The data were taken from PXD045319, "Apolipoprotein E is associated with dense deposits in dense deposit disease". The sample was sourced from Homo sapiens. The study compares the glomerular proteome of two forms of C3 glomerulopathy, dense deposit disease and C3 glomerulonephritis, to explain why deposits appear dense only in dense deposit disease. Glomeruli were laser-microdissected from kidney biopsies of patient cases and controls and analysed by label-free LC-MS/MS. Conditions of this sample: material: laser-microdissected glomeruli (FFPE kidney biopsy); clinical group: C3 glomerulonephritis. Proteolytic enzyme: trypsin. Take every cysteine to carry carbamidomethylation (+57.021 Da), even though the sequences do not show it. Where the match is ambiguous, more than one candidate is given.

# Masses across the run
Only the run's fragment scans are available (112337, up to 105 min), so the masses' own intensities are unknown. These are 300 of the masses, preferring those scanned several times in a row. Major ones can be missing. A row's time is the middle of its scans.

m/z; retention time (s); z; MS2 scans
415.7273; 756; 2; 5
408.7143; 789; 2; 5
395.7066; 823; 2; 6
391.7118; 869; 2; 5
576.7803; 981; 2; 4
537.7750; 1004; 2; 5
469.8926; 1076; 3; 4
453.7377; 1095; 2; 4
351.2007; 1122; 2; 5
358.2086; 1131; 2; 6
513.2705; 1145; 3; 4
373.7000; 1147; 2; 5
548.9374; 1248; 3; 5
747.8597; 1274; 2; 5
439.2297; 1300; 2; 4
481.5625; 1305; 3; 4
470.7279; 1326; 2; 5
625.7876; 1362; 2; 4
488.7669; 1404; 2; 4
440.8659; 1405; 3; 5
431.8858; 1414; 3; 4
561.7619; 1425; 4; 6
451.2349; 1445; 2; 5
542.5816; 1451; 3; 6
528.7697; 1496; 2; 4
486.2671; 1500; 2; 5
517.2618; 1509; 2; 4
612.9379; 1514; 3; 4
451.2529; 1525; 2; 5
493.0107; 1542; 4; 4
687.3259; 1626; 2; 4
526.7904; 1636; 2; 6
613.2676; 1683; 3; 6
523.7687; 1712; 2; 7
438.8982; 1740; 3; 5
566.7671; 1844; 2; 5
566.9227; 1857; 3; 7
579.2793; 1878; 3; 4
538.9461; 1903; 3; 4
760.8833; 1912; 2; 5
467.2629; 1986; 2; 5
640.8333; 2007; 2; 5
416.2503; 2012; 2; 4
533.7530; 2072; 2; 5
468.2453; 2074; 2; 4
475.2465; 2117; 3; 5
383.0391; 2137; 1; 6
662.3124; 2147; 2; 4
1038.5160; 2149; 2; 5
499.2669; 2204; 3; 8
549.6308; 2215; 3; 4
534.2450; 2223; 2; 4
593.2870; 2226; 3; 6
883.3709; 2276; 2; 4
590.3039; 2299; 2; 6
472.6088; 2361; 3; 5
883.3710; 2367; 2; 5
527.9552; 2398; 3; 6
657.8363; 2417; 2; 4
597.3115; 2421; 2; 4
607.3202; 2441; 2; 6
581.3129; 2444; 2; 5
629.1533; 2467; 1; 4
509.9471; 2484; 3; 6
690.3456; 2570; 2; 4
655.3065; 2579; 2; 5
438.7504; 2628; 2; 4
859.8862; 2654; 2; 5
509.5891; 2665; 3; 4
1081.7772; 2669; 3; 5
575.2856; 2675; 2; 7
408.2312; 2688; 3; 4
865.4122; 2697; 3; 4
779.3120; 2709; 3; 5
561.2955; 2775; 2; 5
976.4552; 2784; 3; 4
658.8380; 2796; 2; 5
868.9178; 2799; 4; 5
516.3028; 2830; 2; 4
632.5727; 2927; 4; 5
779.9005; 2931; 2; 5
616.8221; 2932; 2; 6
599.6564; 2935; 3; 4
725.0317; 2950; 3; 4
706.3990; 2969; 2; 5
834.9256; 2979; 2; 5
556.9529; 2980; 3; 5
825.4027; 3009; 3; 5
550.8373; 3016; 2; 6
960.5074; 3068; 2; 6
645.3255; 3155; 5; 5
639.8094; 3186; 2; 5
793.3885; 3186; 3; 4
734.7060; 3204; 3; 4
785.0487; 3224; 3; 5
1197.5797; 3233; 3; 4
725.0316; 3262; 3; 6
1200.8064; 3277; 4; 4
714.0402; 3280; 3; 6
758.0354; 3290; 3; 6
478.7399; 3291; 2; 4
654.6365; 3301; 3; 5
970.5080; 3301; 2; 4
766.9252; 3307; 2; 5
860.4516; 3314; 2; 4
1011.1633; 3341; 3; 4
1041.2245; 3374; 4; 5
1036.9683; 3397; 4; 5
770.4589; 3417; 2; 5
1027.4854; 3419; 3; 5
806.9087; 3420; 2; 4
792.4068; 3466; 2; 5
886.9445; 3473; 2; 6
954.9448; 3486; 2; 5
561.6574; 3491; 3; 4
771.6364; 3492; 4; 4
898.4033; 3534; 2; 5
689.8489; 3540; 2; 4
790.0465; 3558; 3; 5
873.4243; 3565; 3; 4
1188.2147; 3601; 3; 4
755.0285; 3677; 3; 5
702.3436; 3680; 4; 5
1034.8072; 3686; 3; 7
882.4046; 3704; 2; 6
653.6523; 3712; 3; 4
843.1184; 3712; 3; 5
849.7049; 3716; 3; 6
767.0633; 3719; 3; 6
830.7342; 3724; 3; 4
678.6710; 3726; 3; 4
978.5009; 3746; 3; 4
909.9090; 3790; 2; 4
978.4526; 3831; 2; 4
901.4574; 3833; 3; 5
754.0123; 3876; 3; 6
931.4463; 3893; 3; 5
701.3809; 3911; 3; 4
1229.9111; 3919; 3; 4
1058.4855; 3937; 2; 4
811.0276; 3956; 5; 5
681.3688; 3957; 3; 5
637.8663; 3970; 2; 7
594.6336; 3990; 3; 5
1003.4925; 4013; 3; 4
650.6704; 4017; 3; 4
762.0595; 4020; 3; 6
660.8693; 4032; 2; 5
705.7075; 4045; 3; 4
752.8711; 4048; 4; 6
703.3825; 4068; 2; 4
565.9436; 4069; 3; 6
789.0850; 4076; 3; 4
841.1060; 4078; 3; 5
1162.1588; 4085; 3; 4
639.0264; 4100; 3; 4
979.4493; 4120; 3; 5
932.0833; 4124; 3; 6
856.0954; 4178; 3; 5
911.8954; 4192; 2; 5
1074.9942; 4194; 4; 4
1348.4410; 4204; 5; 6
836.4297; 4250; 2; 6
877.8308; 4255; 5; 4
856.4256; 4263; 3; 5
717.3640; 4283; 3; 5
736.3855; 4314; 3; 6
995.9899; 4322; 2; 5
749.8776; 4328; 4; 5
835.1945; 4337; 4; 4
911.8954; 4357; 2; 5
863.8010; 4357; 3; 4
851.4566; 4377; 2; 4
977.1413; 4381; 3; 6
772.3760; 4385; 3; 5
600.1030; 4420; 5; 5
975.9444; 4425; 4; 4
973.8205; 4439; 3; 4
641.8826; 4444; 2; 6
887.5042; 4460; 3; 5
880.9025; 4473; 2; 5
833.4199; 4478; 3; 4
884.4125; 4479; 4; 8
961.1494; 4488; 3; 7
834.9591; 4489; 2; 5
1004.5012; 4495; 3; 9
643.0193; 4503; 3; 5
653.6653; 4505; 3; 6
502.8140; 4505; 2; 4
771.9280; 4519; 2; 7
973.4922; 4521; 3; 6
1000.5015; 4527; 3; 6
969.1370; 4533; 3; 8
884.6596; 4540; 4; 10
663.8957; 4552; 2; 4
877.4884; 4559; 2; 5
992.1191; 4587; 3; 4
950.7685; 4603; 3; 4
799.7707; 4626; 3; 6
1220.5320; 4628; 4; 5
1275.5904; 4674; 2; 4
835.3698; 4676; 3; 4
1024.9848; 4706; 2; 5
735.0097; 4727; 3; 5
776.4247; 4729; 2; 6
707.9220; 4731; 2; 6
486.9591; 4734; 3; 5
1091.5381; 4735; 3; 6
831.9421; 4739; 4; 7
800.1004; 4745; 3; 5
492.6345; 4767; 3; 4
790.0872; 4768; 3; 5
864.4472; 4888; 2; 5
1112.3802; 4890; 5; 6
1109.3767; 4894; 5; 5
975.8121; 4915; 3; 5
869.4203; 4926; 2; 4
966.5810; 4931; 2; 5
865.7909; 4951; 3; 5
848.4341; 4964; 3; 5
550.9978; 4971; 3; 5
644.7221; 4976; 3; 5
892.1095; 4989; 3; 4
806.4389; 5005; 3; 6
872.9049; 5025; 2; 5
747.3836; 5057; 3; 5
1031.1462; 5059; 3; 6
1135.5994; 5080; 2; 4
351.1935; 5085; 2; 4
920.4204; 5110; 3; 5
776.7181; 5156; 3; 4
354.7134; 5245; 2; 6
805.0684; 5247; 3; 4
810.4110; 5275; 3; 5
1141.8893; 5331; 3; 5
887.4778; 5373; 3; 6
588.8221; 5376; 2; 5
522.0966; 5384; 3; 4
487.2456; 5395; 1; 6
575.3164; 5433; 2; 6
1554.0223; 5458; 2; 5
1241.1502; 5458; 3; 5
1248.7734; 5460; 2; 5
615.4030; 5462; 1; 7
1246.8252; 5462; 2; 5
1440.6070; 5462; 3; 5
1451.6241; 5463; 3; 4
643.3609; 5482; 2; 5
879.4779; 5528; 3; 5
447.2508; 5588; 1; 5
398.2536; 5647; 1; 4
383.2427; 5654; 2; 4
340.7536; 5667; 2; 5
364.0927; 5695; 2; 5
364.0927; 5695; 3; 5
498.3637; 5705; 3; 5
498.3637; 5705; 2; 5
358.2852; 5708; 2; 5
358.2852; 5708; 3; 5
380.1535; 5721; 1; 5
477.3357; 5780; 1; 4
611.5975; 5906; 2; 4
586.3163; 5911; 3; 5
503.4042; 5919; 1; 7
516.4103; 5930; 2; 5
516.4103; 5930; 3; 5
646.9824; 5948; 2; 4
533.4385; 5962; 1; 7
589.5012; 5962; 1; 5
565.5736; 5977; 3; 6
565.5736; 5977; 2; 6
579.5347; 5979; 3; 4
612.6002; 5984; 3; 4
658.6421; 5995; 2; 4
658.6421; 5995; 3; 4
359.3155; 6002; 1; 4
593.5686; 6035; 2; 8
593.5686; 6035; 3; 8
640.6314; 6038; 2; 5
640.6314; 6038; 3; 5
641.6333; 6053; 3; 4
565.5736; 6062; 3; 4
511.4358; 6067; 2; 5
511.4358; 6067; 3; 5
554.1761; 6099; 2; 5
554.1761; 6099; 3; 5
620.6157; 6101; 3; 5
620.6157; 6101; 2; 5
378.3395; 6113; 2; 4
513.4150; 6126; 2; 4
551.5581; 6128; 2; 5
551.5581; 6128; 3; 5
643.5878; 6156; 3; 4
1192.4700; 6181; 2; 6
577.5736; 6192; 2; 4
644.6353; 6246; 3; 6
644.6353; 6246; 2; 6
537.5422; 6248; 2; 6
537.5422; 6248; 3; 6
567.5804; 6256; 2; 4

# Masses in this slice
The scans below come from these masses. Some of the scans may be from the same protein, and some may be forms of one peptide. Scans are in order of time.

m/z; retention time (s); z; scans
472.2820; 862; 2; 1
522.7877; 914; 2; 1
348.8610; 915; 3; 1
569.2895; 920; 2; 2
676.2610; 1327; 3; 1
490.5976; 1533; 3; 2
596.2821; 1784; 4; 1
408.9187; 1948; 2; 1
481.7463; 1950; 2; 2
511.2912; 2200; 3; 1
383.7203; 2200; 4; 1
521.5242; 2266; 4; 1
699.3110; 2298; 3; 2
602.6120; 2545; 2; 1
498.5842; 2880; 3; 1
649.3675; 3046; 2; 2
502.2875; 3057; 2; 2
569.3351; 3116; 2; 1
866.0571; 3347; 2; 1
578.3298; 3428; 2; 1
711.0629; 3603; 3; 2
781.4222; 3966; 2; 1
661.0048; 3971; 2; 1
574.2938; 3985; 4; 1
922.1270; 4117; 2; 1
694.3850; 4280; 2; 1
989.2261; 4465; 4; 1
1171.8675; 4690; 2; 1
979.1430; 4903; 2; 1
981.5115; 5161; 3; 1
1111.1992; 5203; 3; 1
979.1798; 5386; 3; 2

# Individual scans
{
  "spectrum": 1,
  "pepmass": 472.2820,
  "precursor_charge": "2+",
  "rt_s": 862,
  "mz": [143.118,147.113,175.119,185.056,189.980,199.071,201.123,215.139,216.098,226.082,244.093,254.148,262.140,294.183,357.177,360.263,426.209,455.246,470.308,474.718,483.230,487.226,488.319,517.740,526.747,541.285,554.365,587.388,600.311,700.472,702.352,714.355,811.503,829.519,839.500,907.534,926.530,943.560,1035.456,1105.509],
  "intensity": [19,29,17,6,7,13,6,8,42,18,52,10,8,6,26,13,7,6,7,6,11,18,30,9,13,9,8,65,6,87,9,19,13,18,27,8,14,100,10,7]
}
Peaks accounted for: {"y1": 147.113, "y2-NH3": 201.123, "a2": 216.098, "b2-H2O": 226.082, "b2": 244.093, "b3": 357.177, "y3": 360.263, "y4-H2O": 470.308, "y4": 488.319, "y5": 587.388, "y6": 700.472, "y7-H2O": 811.503, "y7": 829.519, "precursor": 943.560}
Sequence: NELVQK(me)AK
How sure: 80%
Also possible: NELVQKAK(me) - 5%
The fragments leave the site open.
Source protein: 14-3-3 protein zeta/delta (YWHAZ, P63104)

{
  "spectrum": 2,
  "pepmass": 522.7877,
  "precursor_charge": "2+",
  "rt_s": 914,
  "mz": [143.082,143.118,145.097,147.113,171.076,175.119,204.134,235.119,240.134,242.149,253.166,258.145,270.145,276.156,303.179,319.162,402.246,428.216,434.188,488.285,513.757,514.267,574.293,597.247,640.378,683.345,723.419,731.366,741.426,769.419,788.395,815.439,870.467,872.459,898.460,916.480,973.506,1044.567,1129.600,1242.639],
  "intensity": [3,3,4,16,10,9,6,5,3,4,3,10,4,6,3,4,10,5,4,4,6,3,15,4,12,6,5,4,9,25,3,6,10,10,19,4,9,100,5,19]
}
Peaks accounted for: {"y1": 147.113, "b2-NH3": 253.166, "y2-H2O": 258.145, "y2": 276.156, "b5": 640.378, "a6": 741.426, "b6": 769.419, "a7": 870.467, "b7": 898.460, "precursor": 1044.567}
Sequence: IRQLEEEK
How sure: 90%
Source protein: Myosin-10 (MYH10, P35580)

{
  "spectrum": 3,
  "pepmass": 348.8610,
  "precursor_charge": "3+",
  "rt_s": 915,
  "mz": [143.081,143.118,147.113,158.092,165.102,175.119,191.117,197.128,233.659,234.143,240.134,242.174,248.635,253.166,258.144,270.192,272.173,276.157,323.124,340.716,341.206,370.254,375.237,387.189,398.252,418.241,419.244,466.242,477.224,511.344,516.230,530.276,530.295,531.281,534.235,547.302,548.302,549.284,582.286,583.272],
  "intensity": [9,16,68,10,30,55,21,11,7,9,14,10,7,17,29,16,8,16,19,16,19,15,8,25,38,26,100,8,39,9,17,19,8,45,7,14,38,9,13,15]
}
Peaks accounted for: {"y1": 147.113, "b3-NH3^2": 191.117, "b2-NH3": 253.166, "y2-H2O": 258.144, "b2": 270.192, "y2": 276.157, "a3": 370.254, "y3-H2O": 387.189, "b3": 398.252, "y7^2": 466.242, "b4": 511.344, "y4-H2O": 516.230, "y4": 534.235}
Sequence: IRQLEEEK
How sure: 99%
Source protein: Myosin-10 (MYH10, P35580)

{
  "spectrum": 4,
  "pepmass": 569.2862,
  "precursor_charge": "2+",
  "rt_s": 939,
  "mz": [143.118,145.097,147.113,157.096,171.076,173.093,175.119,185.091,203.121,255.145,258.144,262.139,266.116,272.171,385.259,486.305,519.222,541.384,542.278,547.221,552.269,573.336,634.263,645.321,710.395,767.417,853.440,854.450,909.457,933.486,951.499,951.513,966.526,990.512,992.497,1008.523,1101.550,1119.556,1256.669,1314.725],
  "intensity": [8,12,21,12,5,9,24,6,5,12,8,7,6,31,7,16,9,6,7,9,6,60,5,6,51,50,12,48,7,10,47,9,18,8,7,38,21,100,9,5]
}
Peaks accounted for: {"internal-PS-CO": 157.096, "y1": 175.119, "internal-PS": 185.091, "y2-NH3": 255.145, "b3-H2O": 266.116, "y2": 272.171, "y3": 385.259, "y4": 486.305, "b6-H2O": 547.221, "y5": 573.336, "b7-H2O": 634.263, "y6": 710.395, "y7": 767.417, "y8": 854.450, "y9-H2O": 933.486, "y9": 951.499, "y10-H2O": 990.512, "y10": 1008.523}
Sequence: EGPSGHSTLPR
How sure: 99%
Source protein: Tensin-2 (TNS2, Q63HR2)

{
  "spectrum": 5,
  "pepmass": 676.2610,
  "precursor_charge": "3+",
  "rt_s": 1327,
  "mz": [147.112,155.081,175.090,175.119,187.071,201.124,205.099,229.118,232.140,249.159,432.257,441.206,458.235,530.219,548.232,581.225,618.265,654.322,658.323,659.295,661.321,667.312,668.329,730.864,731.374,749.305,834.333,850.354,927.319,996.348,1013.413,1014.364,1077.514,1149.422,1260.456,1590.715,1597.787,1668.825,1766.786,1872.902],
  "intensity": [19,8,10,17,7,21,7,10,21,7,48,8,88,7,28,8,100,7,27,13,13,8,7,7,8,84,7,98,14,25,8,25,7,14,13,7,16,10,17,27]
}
Peaks accounted for: {"y1": 175.119, "internal-GE": 187.071, "y2": 232.140, "y4-NH3": 441.206, "y4": 458.235, "b6": 581.225, "y5": 618.265, "y6": 749.305, "y7": 850.354, "b9": 927.319, "b10-H2O": 996.348, "y8": 1013.413, "b10": 1014.364}
Sequence: AGEEGHEGCSYTMCPEGR
How sure: 99%
Source protein: Tensin-2 (TNS2, Q63HR2)

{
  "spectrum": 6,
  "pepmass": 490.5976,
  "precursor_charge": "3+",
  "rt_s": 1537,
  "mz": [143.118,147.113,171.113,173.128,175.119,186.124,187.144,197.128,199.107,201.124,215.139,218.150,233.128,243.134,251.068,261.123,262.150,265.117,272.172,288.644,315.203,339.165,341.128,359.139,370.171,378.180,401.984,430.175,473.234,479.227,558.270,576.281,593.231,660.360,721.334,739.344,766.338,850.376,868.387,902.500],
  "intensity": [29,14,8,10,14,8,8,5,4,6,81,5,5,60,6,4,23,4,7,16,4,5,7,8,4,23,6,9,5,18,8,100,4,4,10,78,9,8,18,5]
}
Peaks accounted for: {"a2": 143.118, "y1": 147.113, "b2": 171.113, "y2-NH3": 201.124, "y2": 218.150, "y3": 315.203}
Sequence: GIEPTGNMVKQPAK
How sure: 90%
Source protein: Filamin-B (FLNB, O75369)
Probable second peptide in the scan: LEYPTCAK [z=2] - b2 243.134, y3 378.180, y4 479.227, y5 576.281, y6 739.344, y7 868.387

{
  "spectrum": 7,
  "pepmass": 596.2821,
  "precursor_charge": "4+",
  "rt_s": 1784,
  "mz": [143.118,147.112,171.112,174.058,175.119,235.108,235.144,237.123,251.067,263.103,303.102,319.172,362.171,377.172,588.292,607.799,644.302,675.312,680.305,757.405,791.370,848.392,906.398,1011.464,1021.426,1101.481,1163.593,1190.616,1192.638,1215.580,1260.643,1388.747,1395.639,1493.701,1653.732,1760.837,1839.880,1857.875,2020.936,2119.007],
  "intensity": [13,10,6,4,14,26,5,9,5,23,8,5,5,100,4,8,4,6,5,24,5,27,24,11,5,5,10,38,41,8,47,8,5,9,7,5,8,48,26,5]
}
Peaks accounted for: {"y1": 175.119, "a2": 235.108, "b2": 263.103, "b3": 362.171, "y13^2": 607.799, "internal-PSSTRD": 644.302, "y8": 757.405, "y18": 1760.837, "y19-H2O": 1839.880, "y19": 1857.875, "y20": 2020.936}
Sequence: DFVYPSSTRDPSASN(deam)GGGSPARR
How sure: 80%
Source protein: Vinexin (SORBS3, O60504), if the peptide is right

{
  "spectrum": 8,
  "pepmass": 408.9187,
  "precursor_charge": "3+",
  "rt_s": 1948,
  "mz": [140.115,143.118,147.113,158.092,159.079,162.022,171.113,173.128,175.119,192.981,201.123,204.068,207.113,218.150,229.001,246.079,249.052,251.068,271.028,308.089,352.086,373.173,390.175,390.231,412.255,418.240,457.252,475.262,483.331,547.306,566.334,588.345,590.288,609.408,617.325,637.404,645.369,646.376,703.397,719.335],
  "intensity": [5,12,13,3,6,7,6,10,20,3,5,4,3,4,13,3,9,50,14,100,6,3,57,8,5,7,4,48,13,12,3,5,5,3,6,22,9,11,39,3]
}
Peaks accounted for: {"y1-NH3": 158.092, "y1": 175.119, "y4": 418.240, "y5-H2O": 457.252, "y5": 475.262, "b5": 483.331, "y6": 588.345, "a7": 609.408, "b7": 637.404, "y7": 645.369}
Sequence: VK(me)IAGPGLGSGVR
How sure: 85%
Source protein: Filamin-B (FLNB, O75369)

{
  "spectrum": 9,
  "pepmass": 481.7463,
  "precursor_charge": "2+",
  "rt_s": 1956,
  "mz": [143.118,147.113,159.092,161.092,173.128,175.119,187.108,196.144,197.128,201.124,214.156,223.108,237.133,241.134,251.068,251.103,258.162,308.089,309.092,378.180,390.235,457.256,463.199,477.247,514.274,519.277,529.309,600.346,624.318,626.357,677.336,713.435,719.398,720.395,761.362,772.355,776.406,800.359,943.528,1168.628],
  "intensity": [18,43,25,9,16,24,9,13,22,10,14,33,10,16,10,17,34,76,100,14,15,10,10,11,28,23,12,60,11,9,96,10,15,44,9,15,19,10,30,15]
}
Peaks accounted for: {"Imm-W": 159.092, "y1": 175.119, "a2": 258.162, "y5": 457.256, "y6": 514.274, "y7": 677.336, "y8": 776.406}
Sequence: WVYGPGGAR
How sure: 99%
Source protein: Dynactin subunit 3 (DCTN3, O75935)

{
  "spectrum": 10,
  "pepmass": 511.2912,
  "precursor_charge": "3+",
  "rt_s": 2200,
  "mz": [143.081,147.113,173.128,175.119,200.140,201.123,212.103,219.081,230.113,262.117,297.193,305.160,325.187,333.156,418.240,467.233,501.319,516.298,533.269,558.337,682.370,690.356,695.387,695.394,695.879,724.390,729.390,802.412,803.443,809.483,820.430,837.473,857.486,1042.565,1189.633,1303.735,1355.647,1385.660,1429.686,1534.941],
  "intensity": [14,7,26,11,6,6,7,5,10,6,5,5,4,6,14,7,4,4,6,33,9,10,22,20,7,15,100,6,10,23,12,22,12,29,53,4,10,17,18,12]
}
Peaks accounted for: {"y1": 175.119, "y5": 501.319, "y6": 558.337, "y7": 695.394, "b7": 724.390, "a8": 809.483, "b8": 837.473}
Sequence: VRAWGPGLHGGIVGR
How sure: 90%
Source protein: Filamin-B (FLNB, O75369)

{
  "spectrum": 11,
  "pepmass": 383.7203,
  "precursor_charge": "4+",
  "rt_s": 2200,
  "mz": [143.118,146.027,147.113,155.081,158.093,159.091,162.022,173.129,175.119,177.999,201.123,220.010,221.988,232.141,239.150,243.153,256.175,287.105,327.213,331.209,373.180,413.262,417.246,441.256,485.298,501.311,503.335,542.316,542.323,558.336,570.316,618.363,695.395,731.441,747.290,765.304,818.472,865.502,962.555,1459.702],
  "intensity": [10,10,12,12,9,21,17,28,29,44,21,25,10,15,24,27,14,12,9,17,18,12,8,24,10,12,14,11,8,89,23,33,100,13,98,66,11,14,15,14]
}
The same neutral mass as scan 10, in a different charge state and at about the same time. The peaks in common include scan 10's y1, y5, y6 and y7.
Peaks accounted for: {"internal-GP": 155.081, "y1-NH3": 158.093, "Imm-W": 159.091, "y1": 175.119, "y2": 232.141, "b2-NH3": 239.150, "b2": 256.175, "b3": 327.213, "y3": 331.209, "y5": 501.311, "a5": 542.323, "y6": 558.336, "b5": 570.316, "y7": 695.395, "y9": 865.502, "y10": 962.555}
Sequence: VRAWGPGLHGGIVGR
How sure: 99%
Source protein: Filamin-B (FLNB, O75369)

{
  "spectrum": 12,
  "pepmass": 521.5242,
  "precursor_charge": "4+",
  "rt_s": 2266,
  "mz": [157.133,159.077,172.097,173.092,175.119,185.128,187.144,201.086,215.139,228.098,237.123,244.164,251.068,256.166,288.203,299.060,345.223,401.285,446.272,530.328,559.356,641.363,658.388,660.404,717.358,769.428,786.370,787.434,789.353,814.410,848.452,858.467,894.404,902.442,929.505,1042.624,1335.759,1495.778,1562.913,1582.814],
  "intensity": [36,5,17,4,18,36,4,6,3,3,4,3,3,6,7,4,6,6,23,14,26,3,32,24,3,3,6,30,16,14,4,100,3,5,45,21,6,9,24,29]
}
Peaks accounted for: {"b2": 159.077, "b3-H2O": 228.098, "y15^2": 848.452, "y12": 1335.759, "y13": 1495.778, "y14": 1582.814}
Sequence: ASSAALSCSPRPTPAVVHFK
How sure: 90%
Source protein: Tensin-2 (TNS2, Q63HR2)
Probable second peptide in the scan: LAAEQELIR [z=2] - y1 175.119, b2 185.128, b3 256.166, y2 288.203, y3 401.285, y4 530.328, y5 658.388, y6 787.434, y7 858.467, y8 929.505

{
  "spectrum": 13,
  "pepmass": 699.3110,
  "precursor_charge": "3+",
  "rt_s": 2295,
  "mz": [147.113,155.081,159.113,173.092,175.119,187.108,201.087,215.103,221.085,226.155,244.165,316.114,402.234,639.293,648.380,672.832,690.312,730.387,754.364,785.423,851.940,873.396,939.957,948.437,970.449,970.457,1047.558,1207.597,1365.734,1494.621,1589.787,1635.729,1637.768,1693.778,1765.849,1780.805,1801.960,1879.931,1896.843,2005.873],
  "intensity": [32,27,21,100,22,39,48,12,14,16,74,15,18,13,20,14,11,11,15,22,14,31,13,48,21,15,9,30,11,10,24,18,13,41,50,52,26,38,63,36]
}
Peaks accounted for: {"y1": 147.113, "internal-VS-CO": 159.113, "a2": 173.092, "internal-VS": 187.108, "b2": 201.087, "y2-H2O": 226.155, "y2": 244.165, "b3": 316.114, "y4": 402.234, "y6": 648.380, "y11^2": 672.832, "y12^2": 754.364, "y7": 785.423, "y16^2": 948.437, "y9": 1047.558, "y10": 1207.597, "y14": 1693.778, "y15": 1780.805}
Sequence: AEDSGEYHCVYHFVSAPK
How sure: 99%
Source protein: Neuroplastin (NPTN, Q9Y639)

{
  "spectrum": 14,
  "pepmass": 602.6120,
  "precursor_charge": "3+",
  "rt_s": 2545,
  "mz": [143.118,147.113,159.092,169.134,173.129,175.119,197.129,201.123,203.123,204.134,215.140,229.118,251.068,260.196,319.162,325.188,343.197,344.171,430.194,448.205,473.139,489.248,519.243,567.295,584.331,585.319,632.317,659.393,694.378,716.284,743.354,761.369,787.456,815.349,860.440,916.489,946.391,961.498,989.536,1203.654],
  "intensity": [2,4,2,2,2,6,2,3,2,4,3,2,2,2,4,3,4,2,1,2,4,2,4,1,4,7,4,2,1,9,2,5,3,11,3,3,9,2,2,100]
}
Peaks accounted for: {"y1": 147.113, "y2": 204.134, "y3": 319.162, "y4-H2O": 430.194, "y4": 448.205, "y5": 519.243, "y6": 632.317, "b6": 716.284, "y7-H2O": 743.354, "y7": 761.369, "b7": 815.349, "y8": 860.440, "b8": 946.391}
Sequence: EERGDEVMVELAEN(deam)GK
How sure: 99%
Source protein: Myosin-10 (MYH10, P35580)

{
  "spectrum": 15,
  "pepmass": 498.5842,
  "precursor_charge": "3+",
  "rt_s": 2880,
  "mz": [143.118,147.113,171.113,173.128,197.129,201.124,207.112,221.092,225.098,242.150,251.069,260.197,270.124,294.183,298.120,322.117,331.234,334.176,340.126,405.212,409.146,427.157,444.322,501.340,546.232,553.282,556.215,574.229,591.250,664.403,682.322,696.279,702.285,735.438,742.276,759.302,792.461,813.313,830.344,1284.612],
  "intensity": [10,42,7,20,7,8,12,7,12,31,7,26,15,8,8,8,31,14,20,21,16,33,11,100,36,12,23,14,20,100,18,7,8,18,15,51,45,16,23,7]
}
Peaks accounted for: {"internal-GL-CO": 143.118, "y1": 147.113, "internal-GL": 171.113, "internal-YG": 221.092, "internal-SH": 225.098, "internal-GLA": 242.150, "y2": 260.197, "b3-H2O": 322.117, "y3": 331.234, "internal-YGL": 334.176, "b3": 340.126, "internal-AYGL": 405.212, "b4-H2O": 409.146, "b4": 427.157, "y4": 444.322, "y5": 501.340, "a5": 546.232, "b5-H2O": 556.215, "b5": 574.229, "y6": 664.403, "b6": 702.285, "y7": 735.438, "b7-NH3": 742.276, "b7": 759.302, "y8": 792.461, "b8-NH3": 813.313, "b8": 830.344}
Sequence: DSHSFQGAYGLALK
How sure: 99%
Source protein: Tensin-2 (TNS2, Q63HR2)

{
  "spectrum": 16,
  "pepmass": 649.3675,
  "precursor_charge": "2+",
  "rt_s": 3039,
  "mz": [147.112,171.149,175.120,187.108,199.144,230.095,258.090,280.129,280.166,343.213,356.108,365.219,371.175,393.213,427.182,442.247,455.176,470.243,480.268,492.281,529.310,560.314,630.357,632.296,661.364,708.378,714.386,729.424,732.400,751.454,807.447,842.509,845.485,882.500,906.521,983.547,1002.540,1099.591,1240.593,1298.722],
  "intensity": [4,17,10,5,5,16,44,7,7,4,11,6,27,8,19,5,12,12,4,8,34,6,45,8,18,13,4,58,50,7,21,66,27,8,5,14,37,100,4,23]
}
Peaks accounted for: {"a2": 171.149, "y1": 175.120, "b2": 199.144, "internal-PC-CO": 230.095, "internal-PC": 258.090, "y7^2": 365.219, "internal-PCL": 371.175, "internal-VPCL": 470.243, "y5": 529.310, "y6": 630.357, "y7": 729.424, "y8": 842.509, "y9": 1002.540, "y10": 1099.591}
Sequence: VVPCLVTPVTGR
How sure: 99%
Source protein: Filamin-B (FLNB, O75369)

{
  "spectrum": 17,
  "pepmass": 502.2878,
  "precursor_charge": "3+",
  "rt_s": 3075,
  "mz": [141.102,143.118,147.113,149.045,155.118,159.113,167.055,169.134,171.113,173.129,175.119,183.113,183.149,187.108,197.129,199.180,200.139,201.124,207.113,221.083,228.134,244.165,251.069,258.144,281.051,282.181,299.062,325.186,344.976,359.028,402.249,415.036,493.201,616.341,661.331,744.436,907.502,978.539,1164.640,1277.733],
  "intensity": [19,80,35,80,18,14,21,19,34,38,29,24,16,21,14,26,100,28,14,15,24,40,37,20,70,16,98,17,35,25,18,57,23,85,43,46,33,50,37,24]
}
Peaks accounted for: {"y1": 175.119, "a2": 200.139, "b2": 228.134, "internal-SVA": 258.144, "y4": 402.249, "y6": 616.341, "y7": 744.436, "y8": 907.502, "y9": 978.539, "y11": 1164.640, "y12": 1277.733}
Sequence: NLLSVAYKN(deam)VVGAR
How sure: 95%
Source protein: 14-3-3 protein zeta/delta (YWHAZ, P63104) (or a close relative)

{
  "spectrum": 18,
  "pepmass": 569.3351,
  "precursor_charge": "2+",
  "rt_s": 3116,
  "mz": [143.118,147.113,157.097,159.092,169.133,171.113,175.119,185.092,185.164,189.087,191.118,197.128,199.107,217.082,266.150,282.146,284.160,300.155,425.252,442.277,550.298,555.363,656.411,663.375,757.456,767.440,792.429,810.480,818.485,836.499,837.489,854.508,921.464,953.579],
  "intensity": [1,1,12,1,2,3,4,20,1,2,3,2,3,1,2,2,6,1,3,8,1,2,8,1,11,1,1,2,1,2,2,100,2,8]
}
Peaks accounted for: {"internal-GL-CO": 143.118, "a2": 157.097, "internal-PV-CO": 169.133, "internal-GL": 171.113, "y1": 175.119, "b2": 185.092, "internal-PV": 197.128, "internal-PT": 199.107, "b3-H2O": 266.150, "internal-PTT-H2O": 282.146, "b3": 284.160, "internal-PTT": 300.155, "y4-NH3": 425.252, "y4": 442.277, "y5": 555.363, "y6": 656.411, "y7": 757.456, "y8-H2O": 836.499, "y8-NH3": 837.489, "y8": 854.508, "y9": 953.579}
Sequence: SPVPTTLPGLR
How sure: 99%
Source protein: Tensin-2 (TNS2, Q63HR2)

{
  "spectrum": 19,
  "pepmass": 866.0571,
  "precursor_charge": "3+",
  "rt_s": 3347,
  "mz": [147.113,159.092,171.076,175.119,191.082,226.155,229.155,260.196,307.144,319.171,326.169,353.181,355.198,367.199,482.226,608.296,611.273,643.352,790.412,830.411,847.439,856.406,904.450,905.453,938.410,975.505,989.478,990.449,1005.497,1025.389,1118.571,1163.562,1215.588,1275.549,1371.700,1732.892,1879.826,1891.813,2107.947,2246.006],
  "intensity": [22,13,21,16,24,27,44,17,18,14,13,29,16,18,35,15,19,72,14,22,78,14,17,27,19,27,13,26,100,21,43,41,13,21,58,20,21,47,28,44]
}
Peaks accounted for: {"y1": 147.113, "Imm-W": 159.092, "y2": 260.196, "y8": 1025.389, "y16": 1891.813, "y19": 2246.006}
Sequence: YWPKEPGEYAVHIMCDDEDIK isolated at M+1
How sure: 85%
Source protein: Filamin-B (FLNB, O75369)

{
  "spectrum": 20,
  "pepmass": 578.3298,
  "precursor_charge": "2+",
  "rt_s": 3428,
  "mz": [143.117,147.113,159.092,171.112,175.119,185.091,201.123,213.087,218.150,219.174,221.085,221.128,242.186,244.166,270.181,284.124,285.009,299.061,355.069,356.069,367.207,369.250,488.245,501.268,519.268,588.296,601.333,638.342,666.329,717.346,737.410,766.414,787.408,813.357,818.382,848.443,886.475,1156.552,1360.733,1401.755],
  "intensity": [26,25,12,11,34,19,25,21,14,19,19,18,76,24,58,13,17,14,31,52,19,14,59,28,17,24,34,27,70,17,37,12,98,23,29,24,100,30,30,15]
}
Peaks accounted for: {"Imm-W": 159.092, "y1": 175.119, "a2": 242.186, "b2": 270.181, "b3": 369.250, "y4": 488.245, "y5": 601.333, "y6": 787.408, "y7": 886.475}
Sequence: K(fo)LVWIPSER
How sure: 90%
Source protein: Myosin-10 (MYH10, P35580)

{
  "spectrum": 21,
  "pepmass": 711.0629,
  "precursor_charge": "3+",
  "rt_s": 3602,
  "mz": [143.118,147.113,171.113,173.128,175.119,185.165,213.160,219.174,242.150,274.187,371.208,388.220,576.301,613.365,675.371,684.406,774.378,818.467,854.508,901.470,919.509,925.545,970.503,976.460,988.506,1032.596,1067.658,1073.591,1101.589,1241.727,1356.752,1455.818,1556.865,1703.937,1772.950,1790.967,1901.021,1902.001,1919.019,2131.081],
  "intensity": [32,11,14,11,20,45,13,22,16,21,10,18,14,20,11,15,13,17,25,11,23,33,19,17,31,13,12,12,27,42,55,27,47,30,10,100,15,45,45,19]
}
Peaks accounted for: {"internal-GL-CO": 143.118, "internal-GL": 171.113, "y1": 175.119, "a2": 185.165, "b2": 213.160, "internal-LQ": 242.150, "y2": 274.187, "internal-SSK(me)A": 388.220, "y5": 613.365, "y6": 684.406, "y8": 854.508, "y9": 925.545, "y10": 1067.658, "y12": 1241.727, "y13": 1356.752, "y14": 1455.818, "y15": 1556.865, "y16": 1703.937, "y17-H2O": 1772.950, "y17": 1790.967, "y18-H2O": 1901.021, "y18-NH3": 1902.001, "y18": 1919.019}
Sequence: VLQSFTVDSSK(me)AGLAPLEVR
How sure: 90%
Source protein: Filamin-B (FLNB, O75369)

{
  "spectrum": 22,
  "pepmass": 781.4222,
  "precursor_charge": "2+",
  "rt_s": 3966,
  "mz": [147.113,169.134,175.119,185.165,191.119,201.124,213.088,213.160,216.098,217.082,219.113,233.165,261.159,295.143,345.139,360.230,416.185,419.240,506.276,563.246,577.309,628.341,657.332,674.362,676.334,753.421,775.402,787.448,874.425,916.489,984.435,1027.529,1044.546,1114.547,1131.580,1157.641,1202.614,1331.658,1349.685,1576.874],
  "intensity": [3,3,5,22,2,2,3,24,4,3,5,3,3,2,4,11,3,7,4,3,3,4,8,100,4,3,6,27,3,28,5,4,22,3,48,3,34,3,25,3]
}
Peaks accounted for: {"y1": 175.119, "a2": 185.165, "internal-FA-CO": 191.119, "b2": 213.160, "internal-SQ": 216.098, "internal-FA": 219.113, "internal-LF-CO": 233.165, "internal-LF": 261.159, "internal-SQE": 345.139, "b3": 360.230, "y3": 419.240, "y4": 506.276, "y5": 577.309, "b6-H2O": 628.341, "y6-NH3": 657.332, "y6": 674.362, "b7": 775.402, "y7": 787.448, "y8": 916.489, "y9-NH3": 1027.529, "y9": 1044.546, "y10-NH3": 1114.547, "y10": 1131.580, "y11": 1202.614, "y12": 1349.685}
Sequence: VLFASQEIPASPFR
How sure: 99%
Source protein: Filamin-B (FLNB, O75369)

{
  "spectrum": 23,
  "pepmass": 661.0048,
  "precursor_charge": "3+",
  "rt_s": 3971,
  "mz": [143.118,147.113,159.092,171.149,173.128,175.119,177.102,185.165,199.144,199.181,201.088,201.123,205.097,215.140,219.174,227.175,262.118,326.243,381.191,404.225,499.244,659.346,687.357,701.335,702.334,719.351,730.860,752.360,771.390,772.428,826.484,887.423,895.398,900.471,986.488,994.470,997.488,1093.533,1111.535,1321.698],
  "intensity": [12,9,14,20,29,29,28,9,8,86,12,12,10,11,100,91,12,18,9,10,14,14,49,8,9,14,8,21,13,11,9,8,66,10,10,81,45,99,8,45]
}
Peaks accounted for: no assignments
Sequence: no peptide assigned

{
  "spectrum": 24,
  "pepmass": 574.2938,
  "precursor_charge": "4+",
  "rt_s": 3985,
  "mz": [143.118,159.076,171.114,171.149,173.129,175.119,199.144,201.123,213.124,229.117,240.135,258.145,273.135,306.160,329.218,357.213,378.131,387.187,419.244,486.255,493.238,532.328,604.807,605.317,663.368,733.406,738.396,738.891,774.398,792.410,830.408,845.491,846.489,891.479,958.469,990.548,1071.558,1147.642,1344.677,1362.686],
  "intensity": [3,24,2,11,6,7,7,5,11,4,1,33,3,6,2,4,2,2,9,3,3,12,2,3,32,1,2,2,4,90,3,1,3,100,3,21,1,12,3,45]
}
Peaks accounted for: {"y1": 175.119, "y5": 493.238, "y11^2": 604.807, "y14^2": 738.396, "y8": 830.408, "y9": 958.469, "y10": 1071.558, "y13-H2O": 1344.677, "y13": 1362.686}
Sequence: AGLSLDDFIPGHLQSHIGSSSR
How sure: 90%
Source protein: Vinexin (SORBS3, O60504)
Probable second peptide in the scan: SAVVEMLIMR [z=2] - b2 159.076, b3 258.145, y2 306.160, b4 357.213, y3 419.244, b5 486.255, y4 532.328, y5 663.368, y6 792.410, y7 891.479, y8 990.548

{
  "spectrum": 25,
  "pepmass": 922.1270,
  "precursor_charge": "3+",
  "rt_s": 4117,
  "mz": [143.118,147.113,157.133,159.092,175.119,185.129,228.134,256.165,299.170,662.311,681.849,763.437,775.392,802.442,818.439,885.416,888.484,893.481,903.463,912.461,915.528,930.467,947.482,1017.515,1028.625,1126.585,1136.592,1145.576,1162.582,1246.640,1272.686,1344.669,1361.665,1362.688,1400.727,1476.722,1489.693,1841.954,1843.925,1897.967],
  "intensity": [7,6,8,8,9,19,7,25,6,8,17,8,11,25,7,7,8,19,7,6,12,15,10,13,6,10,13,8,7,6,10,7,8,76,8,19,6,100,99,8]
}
Peaks accounted for: {"y1": 175.119, "y5": 662.311, "y6": 775.392, "b8": 818.439, "y7": 888.484, "b9-NH3": 930.467, "b9": 947.482, "y8": 1017.515, "y9": 1145.576, "b11": 1162.582, "y10": 1246.640, "y11": 1361.665, "y12": 1489.693}
Sequence: FAK(me)DAASLESQLQDTQELLQEETR
How sure: 70%
Also possible: FAKD(me)AASLESQLQDTQELLQEETR - 10%
The fragments leave the site open.
Source protein: Myosin-10 (MYH10, P35580), if the peptide is right

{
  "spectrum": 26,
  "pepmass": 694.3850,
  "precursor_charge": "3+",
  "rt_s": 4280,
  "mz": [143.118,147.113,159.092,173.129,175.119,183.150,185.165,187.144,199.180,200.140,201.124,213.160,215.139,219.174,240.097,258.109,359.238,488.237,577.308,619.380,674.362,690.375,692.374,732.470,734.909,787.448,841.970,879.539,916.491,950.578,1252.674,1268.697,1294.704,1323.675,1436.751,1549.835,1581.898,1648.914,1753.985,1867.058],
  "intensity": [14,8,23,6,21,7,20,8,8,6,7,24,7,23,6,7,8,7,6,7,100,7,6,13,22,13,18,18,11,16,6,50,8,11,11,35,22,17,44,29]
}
Relative to scan 22, this peptide measures about 519.30 Da heavier. The peaks in common include that scan's y1, y5, y6, y7 and y8. Shifted by that mass: that scan's b2 to 732.470 (b6 here), b3 to 879.539 (b7 here), b7 to 1294.704 (b11 here).
Peaks accounted for: {"y1": 175.119, "y5": 577.308, "b5": 619.380, "y6": 674.362, "b6": 732.470, "y7": 787.448, "b7": 879.539, "y8": 916.491, "b8": 950.578, "b11": 1294.704}
Sequence: YTIK(me)VLFASQEIPASPFR
How sure: 85%
Source protein: Filamin-B (FLNB, O75369)

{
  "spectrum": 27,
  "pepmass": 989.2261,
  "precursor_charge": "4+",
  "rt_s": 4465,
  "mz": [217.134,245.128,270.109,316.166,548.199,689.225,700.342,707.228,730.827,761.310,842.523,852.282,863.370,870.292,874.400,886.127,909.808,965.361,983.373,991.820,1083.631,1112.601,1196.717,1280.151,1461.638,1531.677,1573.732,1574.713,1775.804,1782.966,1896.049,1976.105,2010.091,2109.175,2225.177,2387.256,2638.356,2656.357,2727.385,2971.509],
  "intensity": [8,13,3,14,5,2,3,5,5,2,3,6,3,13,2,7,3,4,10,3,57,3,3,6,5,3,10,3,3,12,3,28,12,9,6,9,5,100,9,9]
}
Peaks accounted for: {"internal-PF-CO": 217.134, "internal-PF": 245.128, "internal-PGD": 270.109, "internal-PFA": 316.166, "internal-PGDYD": 548.199, "b7-H2O": 689.225, "b7": 707.228, "y7": 842.523, "b8-H2O": 852.282, "b8": 870.292, "y25^3": 886.127, "y26^3": 909.808, "b9-H2O": 965.361, "b9": 983.373, "y10": 1083.631, "y21^2": 1112.601, "y11": 1196.717, "y24^2": 1280.151, "y17": 1782.966, "y18": 1896.049, "y19": 2010.091, "y20": 2109.175, "y22": 2387.256, "y25-H2O": 2638.356, "y25": 2656.357, "y26": 2727.385, "y28": 2971.509}
Sequence: DGSCSAEYIPFAPGDYDVNITYGGAHIPGSPFRVPVK
How sure: 90%
Source protein: Filamin-B (FLNB, O75369)

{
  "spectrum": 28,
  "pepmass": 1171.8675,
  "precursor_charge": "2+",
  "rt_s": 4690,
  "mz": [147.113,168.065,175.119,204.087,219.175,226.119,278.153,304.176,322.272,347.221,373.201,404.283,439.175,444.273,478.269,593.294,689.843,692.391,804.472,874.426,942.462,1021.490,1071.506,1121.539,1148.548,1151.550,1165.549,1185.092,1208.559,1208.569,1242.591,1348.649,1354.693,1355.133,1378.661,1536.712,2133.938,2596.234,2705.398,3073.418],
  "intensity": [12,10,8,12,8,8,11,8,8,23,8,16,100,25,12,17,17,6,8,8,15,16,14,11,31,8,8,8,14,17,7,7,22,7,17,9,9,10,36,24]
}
Peaks accounted for: no assignments
Sequence: no reliable match

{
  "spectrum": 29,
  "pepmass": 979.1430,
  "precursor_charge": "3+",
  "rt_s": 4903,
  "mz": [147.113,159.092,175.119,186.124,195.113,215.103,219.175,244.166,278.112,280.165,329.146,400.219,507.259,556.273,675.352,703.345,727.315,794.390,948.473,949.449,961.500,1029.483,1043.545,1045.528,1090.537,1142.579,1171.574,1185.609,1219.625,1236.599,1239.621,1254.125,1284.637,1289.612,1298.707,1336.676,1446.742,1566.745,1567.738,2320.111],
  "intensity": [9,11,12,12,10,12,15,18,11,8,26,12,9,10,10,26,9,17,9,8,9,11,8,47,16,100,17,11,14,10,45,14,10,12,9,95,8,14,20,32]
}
Peaks accounted for: {"y1": 147.113, "Imm-W": 159.092, "b2": 215.103, "y2": 244.166, "b3": 329.146, "y17^2": 1045.528, "y11": 1298.707, "y19": 2320.111}
Sequence: VDNVWTEESWNQFLQELETGQRPK isolated at M+2
How sure: 90%
Source protein: Vinexin (SORBS3, O60504)

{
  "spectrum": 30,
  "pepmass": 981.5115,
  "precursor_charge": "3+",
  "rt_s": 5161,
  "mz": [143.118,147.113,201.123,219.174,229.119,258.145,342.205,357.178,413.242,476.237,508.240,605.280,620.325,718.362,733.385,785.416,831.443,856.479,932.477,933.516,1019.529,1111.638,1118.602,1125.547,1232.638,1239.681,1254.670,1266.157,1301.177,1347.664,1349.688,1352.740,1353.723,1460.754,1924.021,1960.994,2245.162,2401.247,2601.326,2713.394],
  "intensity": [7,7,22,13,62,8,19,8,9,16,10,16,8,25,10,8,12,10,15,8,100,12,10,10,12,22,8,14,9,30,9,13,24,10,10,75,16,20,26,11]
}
Peaks accounted for: {"Imm-K(ac)": 143.118, "y1": 147.113, "a2": 201.123, "b2": 229.119, "y2-H2O": 258.145, "b3": 342.205, "internal-NEL": 357.178, "b4": 413.242, "y4": 476.237, "y5": 605.280, "y6": 718.362, "b13-NH3^2": 733.385, "y7": 831.443, "y9": 1019.529, "b10": 1111.638, "y10": 1118.602, "y11": 1232.638, "b11": 1239.681, "y23^2": 1301.177, "y12": 1347.664, "b12": 1353.723, "y13": 1460.754, "b17": 1924.021, "y21": 2401.247, "y23": 2601.326}
Sequence: VELAEK(ac)ASKLQNELDNVSTLLEEAEK
How sure: 55%
Also possible: VELAEKASK(ac)LQNELDNVSTLLEEAEK - 35%
The fragments leave the site open.
Source protein: Myosin-10 (MYH10, P35580)

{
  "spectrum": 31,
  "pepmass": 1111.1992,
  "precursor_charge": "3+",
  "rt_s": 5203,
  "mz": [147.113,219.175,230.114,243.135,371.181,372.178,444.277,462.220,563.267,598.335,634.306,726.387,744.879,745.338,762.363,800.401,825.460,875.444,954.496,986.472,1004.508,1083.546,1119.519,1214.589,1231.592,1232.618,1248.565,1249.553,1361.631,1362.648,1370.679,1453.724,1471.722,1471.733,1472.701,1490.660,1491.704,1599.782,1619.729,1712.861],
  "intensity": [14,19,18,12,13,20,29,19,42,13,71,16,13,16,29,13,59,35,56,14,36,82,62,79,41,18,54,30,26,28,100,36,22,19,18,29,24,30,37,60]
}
Peaks accounted for: {"y1": 147.113, "internal-TQ": 230.114, "internal-LE": 243.135, "internal-LEE": 372.178, "y4": 462.220, "y5": 563.267, "b5": 598.335, "y6": 634.306, "b6": 726.387, "y7-NH3": 745.338, "y7": 762.363, "b13^2": 800.401, "b7": 825.460, "y8": 875.444, "b8": 954.496, "y9-H2O": 986.472, "y9": 1004.508, "b9": 1083.546, "y10": 1119.519, "b10": 1214.589, "y11": 1248.565, "y12": 1361.631, "b11": 1370.679, "b12-H2O": 1453.724, "b12": 1471.733, "y13-H2O": 1472.701, "y13": 1490.660, "b25-NH3^2": 1491.704, "b13": 1599.782, "y14": 1619.729, "b14": 1712.861}
Sequence: RALEQQVEEMRTQLEELEDELQATEDAK
How sure: 99%
Source protein: Myosin-10 (MYH10, P35580)

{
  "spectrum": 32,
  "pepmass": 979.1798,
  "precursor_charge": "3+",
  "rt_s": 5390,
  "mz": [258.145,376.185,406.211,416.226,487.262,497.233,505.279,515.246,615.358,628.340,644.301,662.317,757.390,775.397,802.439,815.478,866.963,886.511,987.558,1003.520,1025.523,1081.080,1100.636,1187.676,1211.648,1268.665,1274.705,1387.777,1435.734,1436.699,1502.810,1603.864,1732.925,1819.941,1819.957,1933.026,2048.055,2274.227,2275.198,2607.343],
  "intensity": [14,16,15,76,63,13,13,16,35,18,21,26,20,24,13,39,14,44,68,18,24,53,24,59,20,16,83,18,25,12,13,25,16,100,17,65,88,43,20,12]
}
Peaks accounted for: {"b3": 258.145, "internal-DFL": 376.185, "y4": 416.226, "y5": 487.262, "b6-H2O": 497.233, "b6": 515.246, "y6": 615.358, "b7-H2O": 644.301, "b7": 662.317, "b8-H2O": 757.390, "b8": 775.397, "y16^2": 802.439, "y8": 815.478, "y17^2": 866.963, "y9": 886.511, "y10": 987.558, "b10": 1003.520, "y21^2": 1081.080, "y11": 1100.636, "y12": 1187.676, "y24^2": 1268.665, "y13": 1274.705, "y14": 1387.777, "y15": 1502.810, "y16": 1603.864, "y17": 1732.925, "y18": 1819.941, "y19": 1933.026, "y20": 2048.055, "y22": 2274.227, "y25": 2607.343}
Sequence: LGSAADFLLDISETDLSSLTASIKAPSGR
How sure: 99%
Source protein: Filamin-B (FLNB, O75369)

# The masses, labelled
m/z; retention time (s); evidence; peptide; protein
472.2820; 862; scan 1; NELVQK(me)AK (site uncertain); YWHAZ
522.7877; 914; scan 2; IRQLEEEK; MYH10
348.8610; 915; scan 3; IRQLEEEK; MYH10
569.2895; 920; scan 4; EGPSGHSTLPR; TNS2
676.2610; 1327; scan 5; AGEEGHEGCSYTMCPEGR; TNS2
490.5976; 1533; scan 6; GIEPTGNMVKQPAK; FLNB
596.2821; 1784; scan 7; DFVYPSSTRDPSASN(deam)GGGSPARR (uncertain); SORBS3, if the peptide is right
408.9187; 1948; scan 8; VK(me)IAGPGLGSGVR; FLNB
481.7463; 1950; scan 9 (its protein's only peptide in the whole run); WVYGPGGAR; DCTN3 (rests on one peptide)
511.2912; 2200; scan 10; VRAWGPGLHGGIVGR; FLNB
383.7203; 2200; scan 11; VRAWGPGLHGGIVGR; FLNB
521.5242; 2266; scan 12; ASSAALSCSPRPTPAVVHFK; TNS2
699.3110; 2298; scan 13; AEDSGEYHCVYHFVSAPK; NPTN
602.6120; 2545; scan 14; EERGDEVMVELAEN(deam)GK; MYH10
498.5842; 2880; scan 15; DSHSFQGAYGLALK; TNS2
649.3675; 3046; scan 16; VVPCLVTPVTGR; FLNB
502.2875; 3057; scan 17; NLLSVAYKN(deam)VVGAR; YWHAZ (or a close relative)
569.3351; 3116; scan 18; SPVPTTLPGLR; TNS2
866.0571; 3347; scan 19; YWPKEPGEYAVHIMCDDEDIK isolated at M+1; FLNB
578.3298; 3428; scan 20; K(fo)LVWIPSER; MYH10
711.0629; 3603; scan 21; VLQSFTVDSSK(me)AGLAPLEVR; FLNB
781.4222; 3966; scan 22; VLFASQEIPASPFR; FLNB
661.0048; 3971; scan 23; unassigned; -
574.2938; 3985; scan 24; AGLSLDDFIPGHLQSHIGSSSR; SORBS3
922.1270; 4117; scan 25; FAK(me)DAASLESQLQDTQELLQEETR (uncertain); MYH10, if the peptide is right
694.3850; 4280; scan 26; YTIK(me)VLFASQEIPASPFR; FLNB
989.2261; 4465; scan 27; DGSCSAEYIPFAPGDYDVNITYGGAHIPGSPFRVPVK; FLNB
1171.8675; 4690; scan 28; unassigned; -
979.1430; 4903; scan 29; VDNVWTEESWNQFLQELETGQRPK isolated at M+2; SORBS3
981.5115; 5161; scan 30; VELAEK(ac)ASKLQNELDNVSTLLEEAEK (site uncertain); MYH10
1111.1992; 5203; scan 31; RALEQQVEEMRTQLEELEDELQATEDAK; MYH10
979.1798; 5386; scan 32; LGSAADFLLDISETDLSSLTASIKAPSGR; FLNB

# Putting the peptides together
- Scans 1 and 17: 2 peptides of 14-3-3 protein zeta/delta (YWHAZ, P63104). These scans cover residues 4-11 and 42-55 of its 245 residues. 1 of the peptides could also come from a close relative.
- Scans 2, 3, 14, 20, 30 and 31: 5 peptides of Myosin-10 (MYH10, P35580). These scans cover residues 34-42, 52-67, 1276-1301, 1338-1345 and 1535-1562 of its 1976 residues. Scan 25 may belong here too.
- Scans 4, 5, 12, 15 and 18: 5 peptides of Tensin-2 (TNS2, Q63HR2). These scans cover residues 760-777, 882-892, 1003-1013, 1166-1179 and 1298-1317 of its 1409 residues.
- Scans 6, 8, 10, 11, 16, 19, 21, 22, 26, 27 and 32: 10 peptides of Filamin-B (FLNB, O75369). These scans cover residues 263-276, 552-566, 608-628, 819-836, 988-999, 1380-1416, 1424-1436, 1439-1458 and 1920-1948 of its 2602 residues.
- Scans 24 and 29: 2 peptides of Vinexin (SORBS3, O60504). These scans cover residues 10-31 and 233-256 of its 671 residues. Scan 7 may belong here too.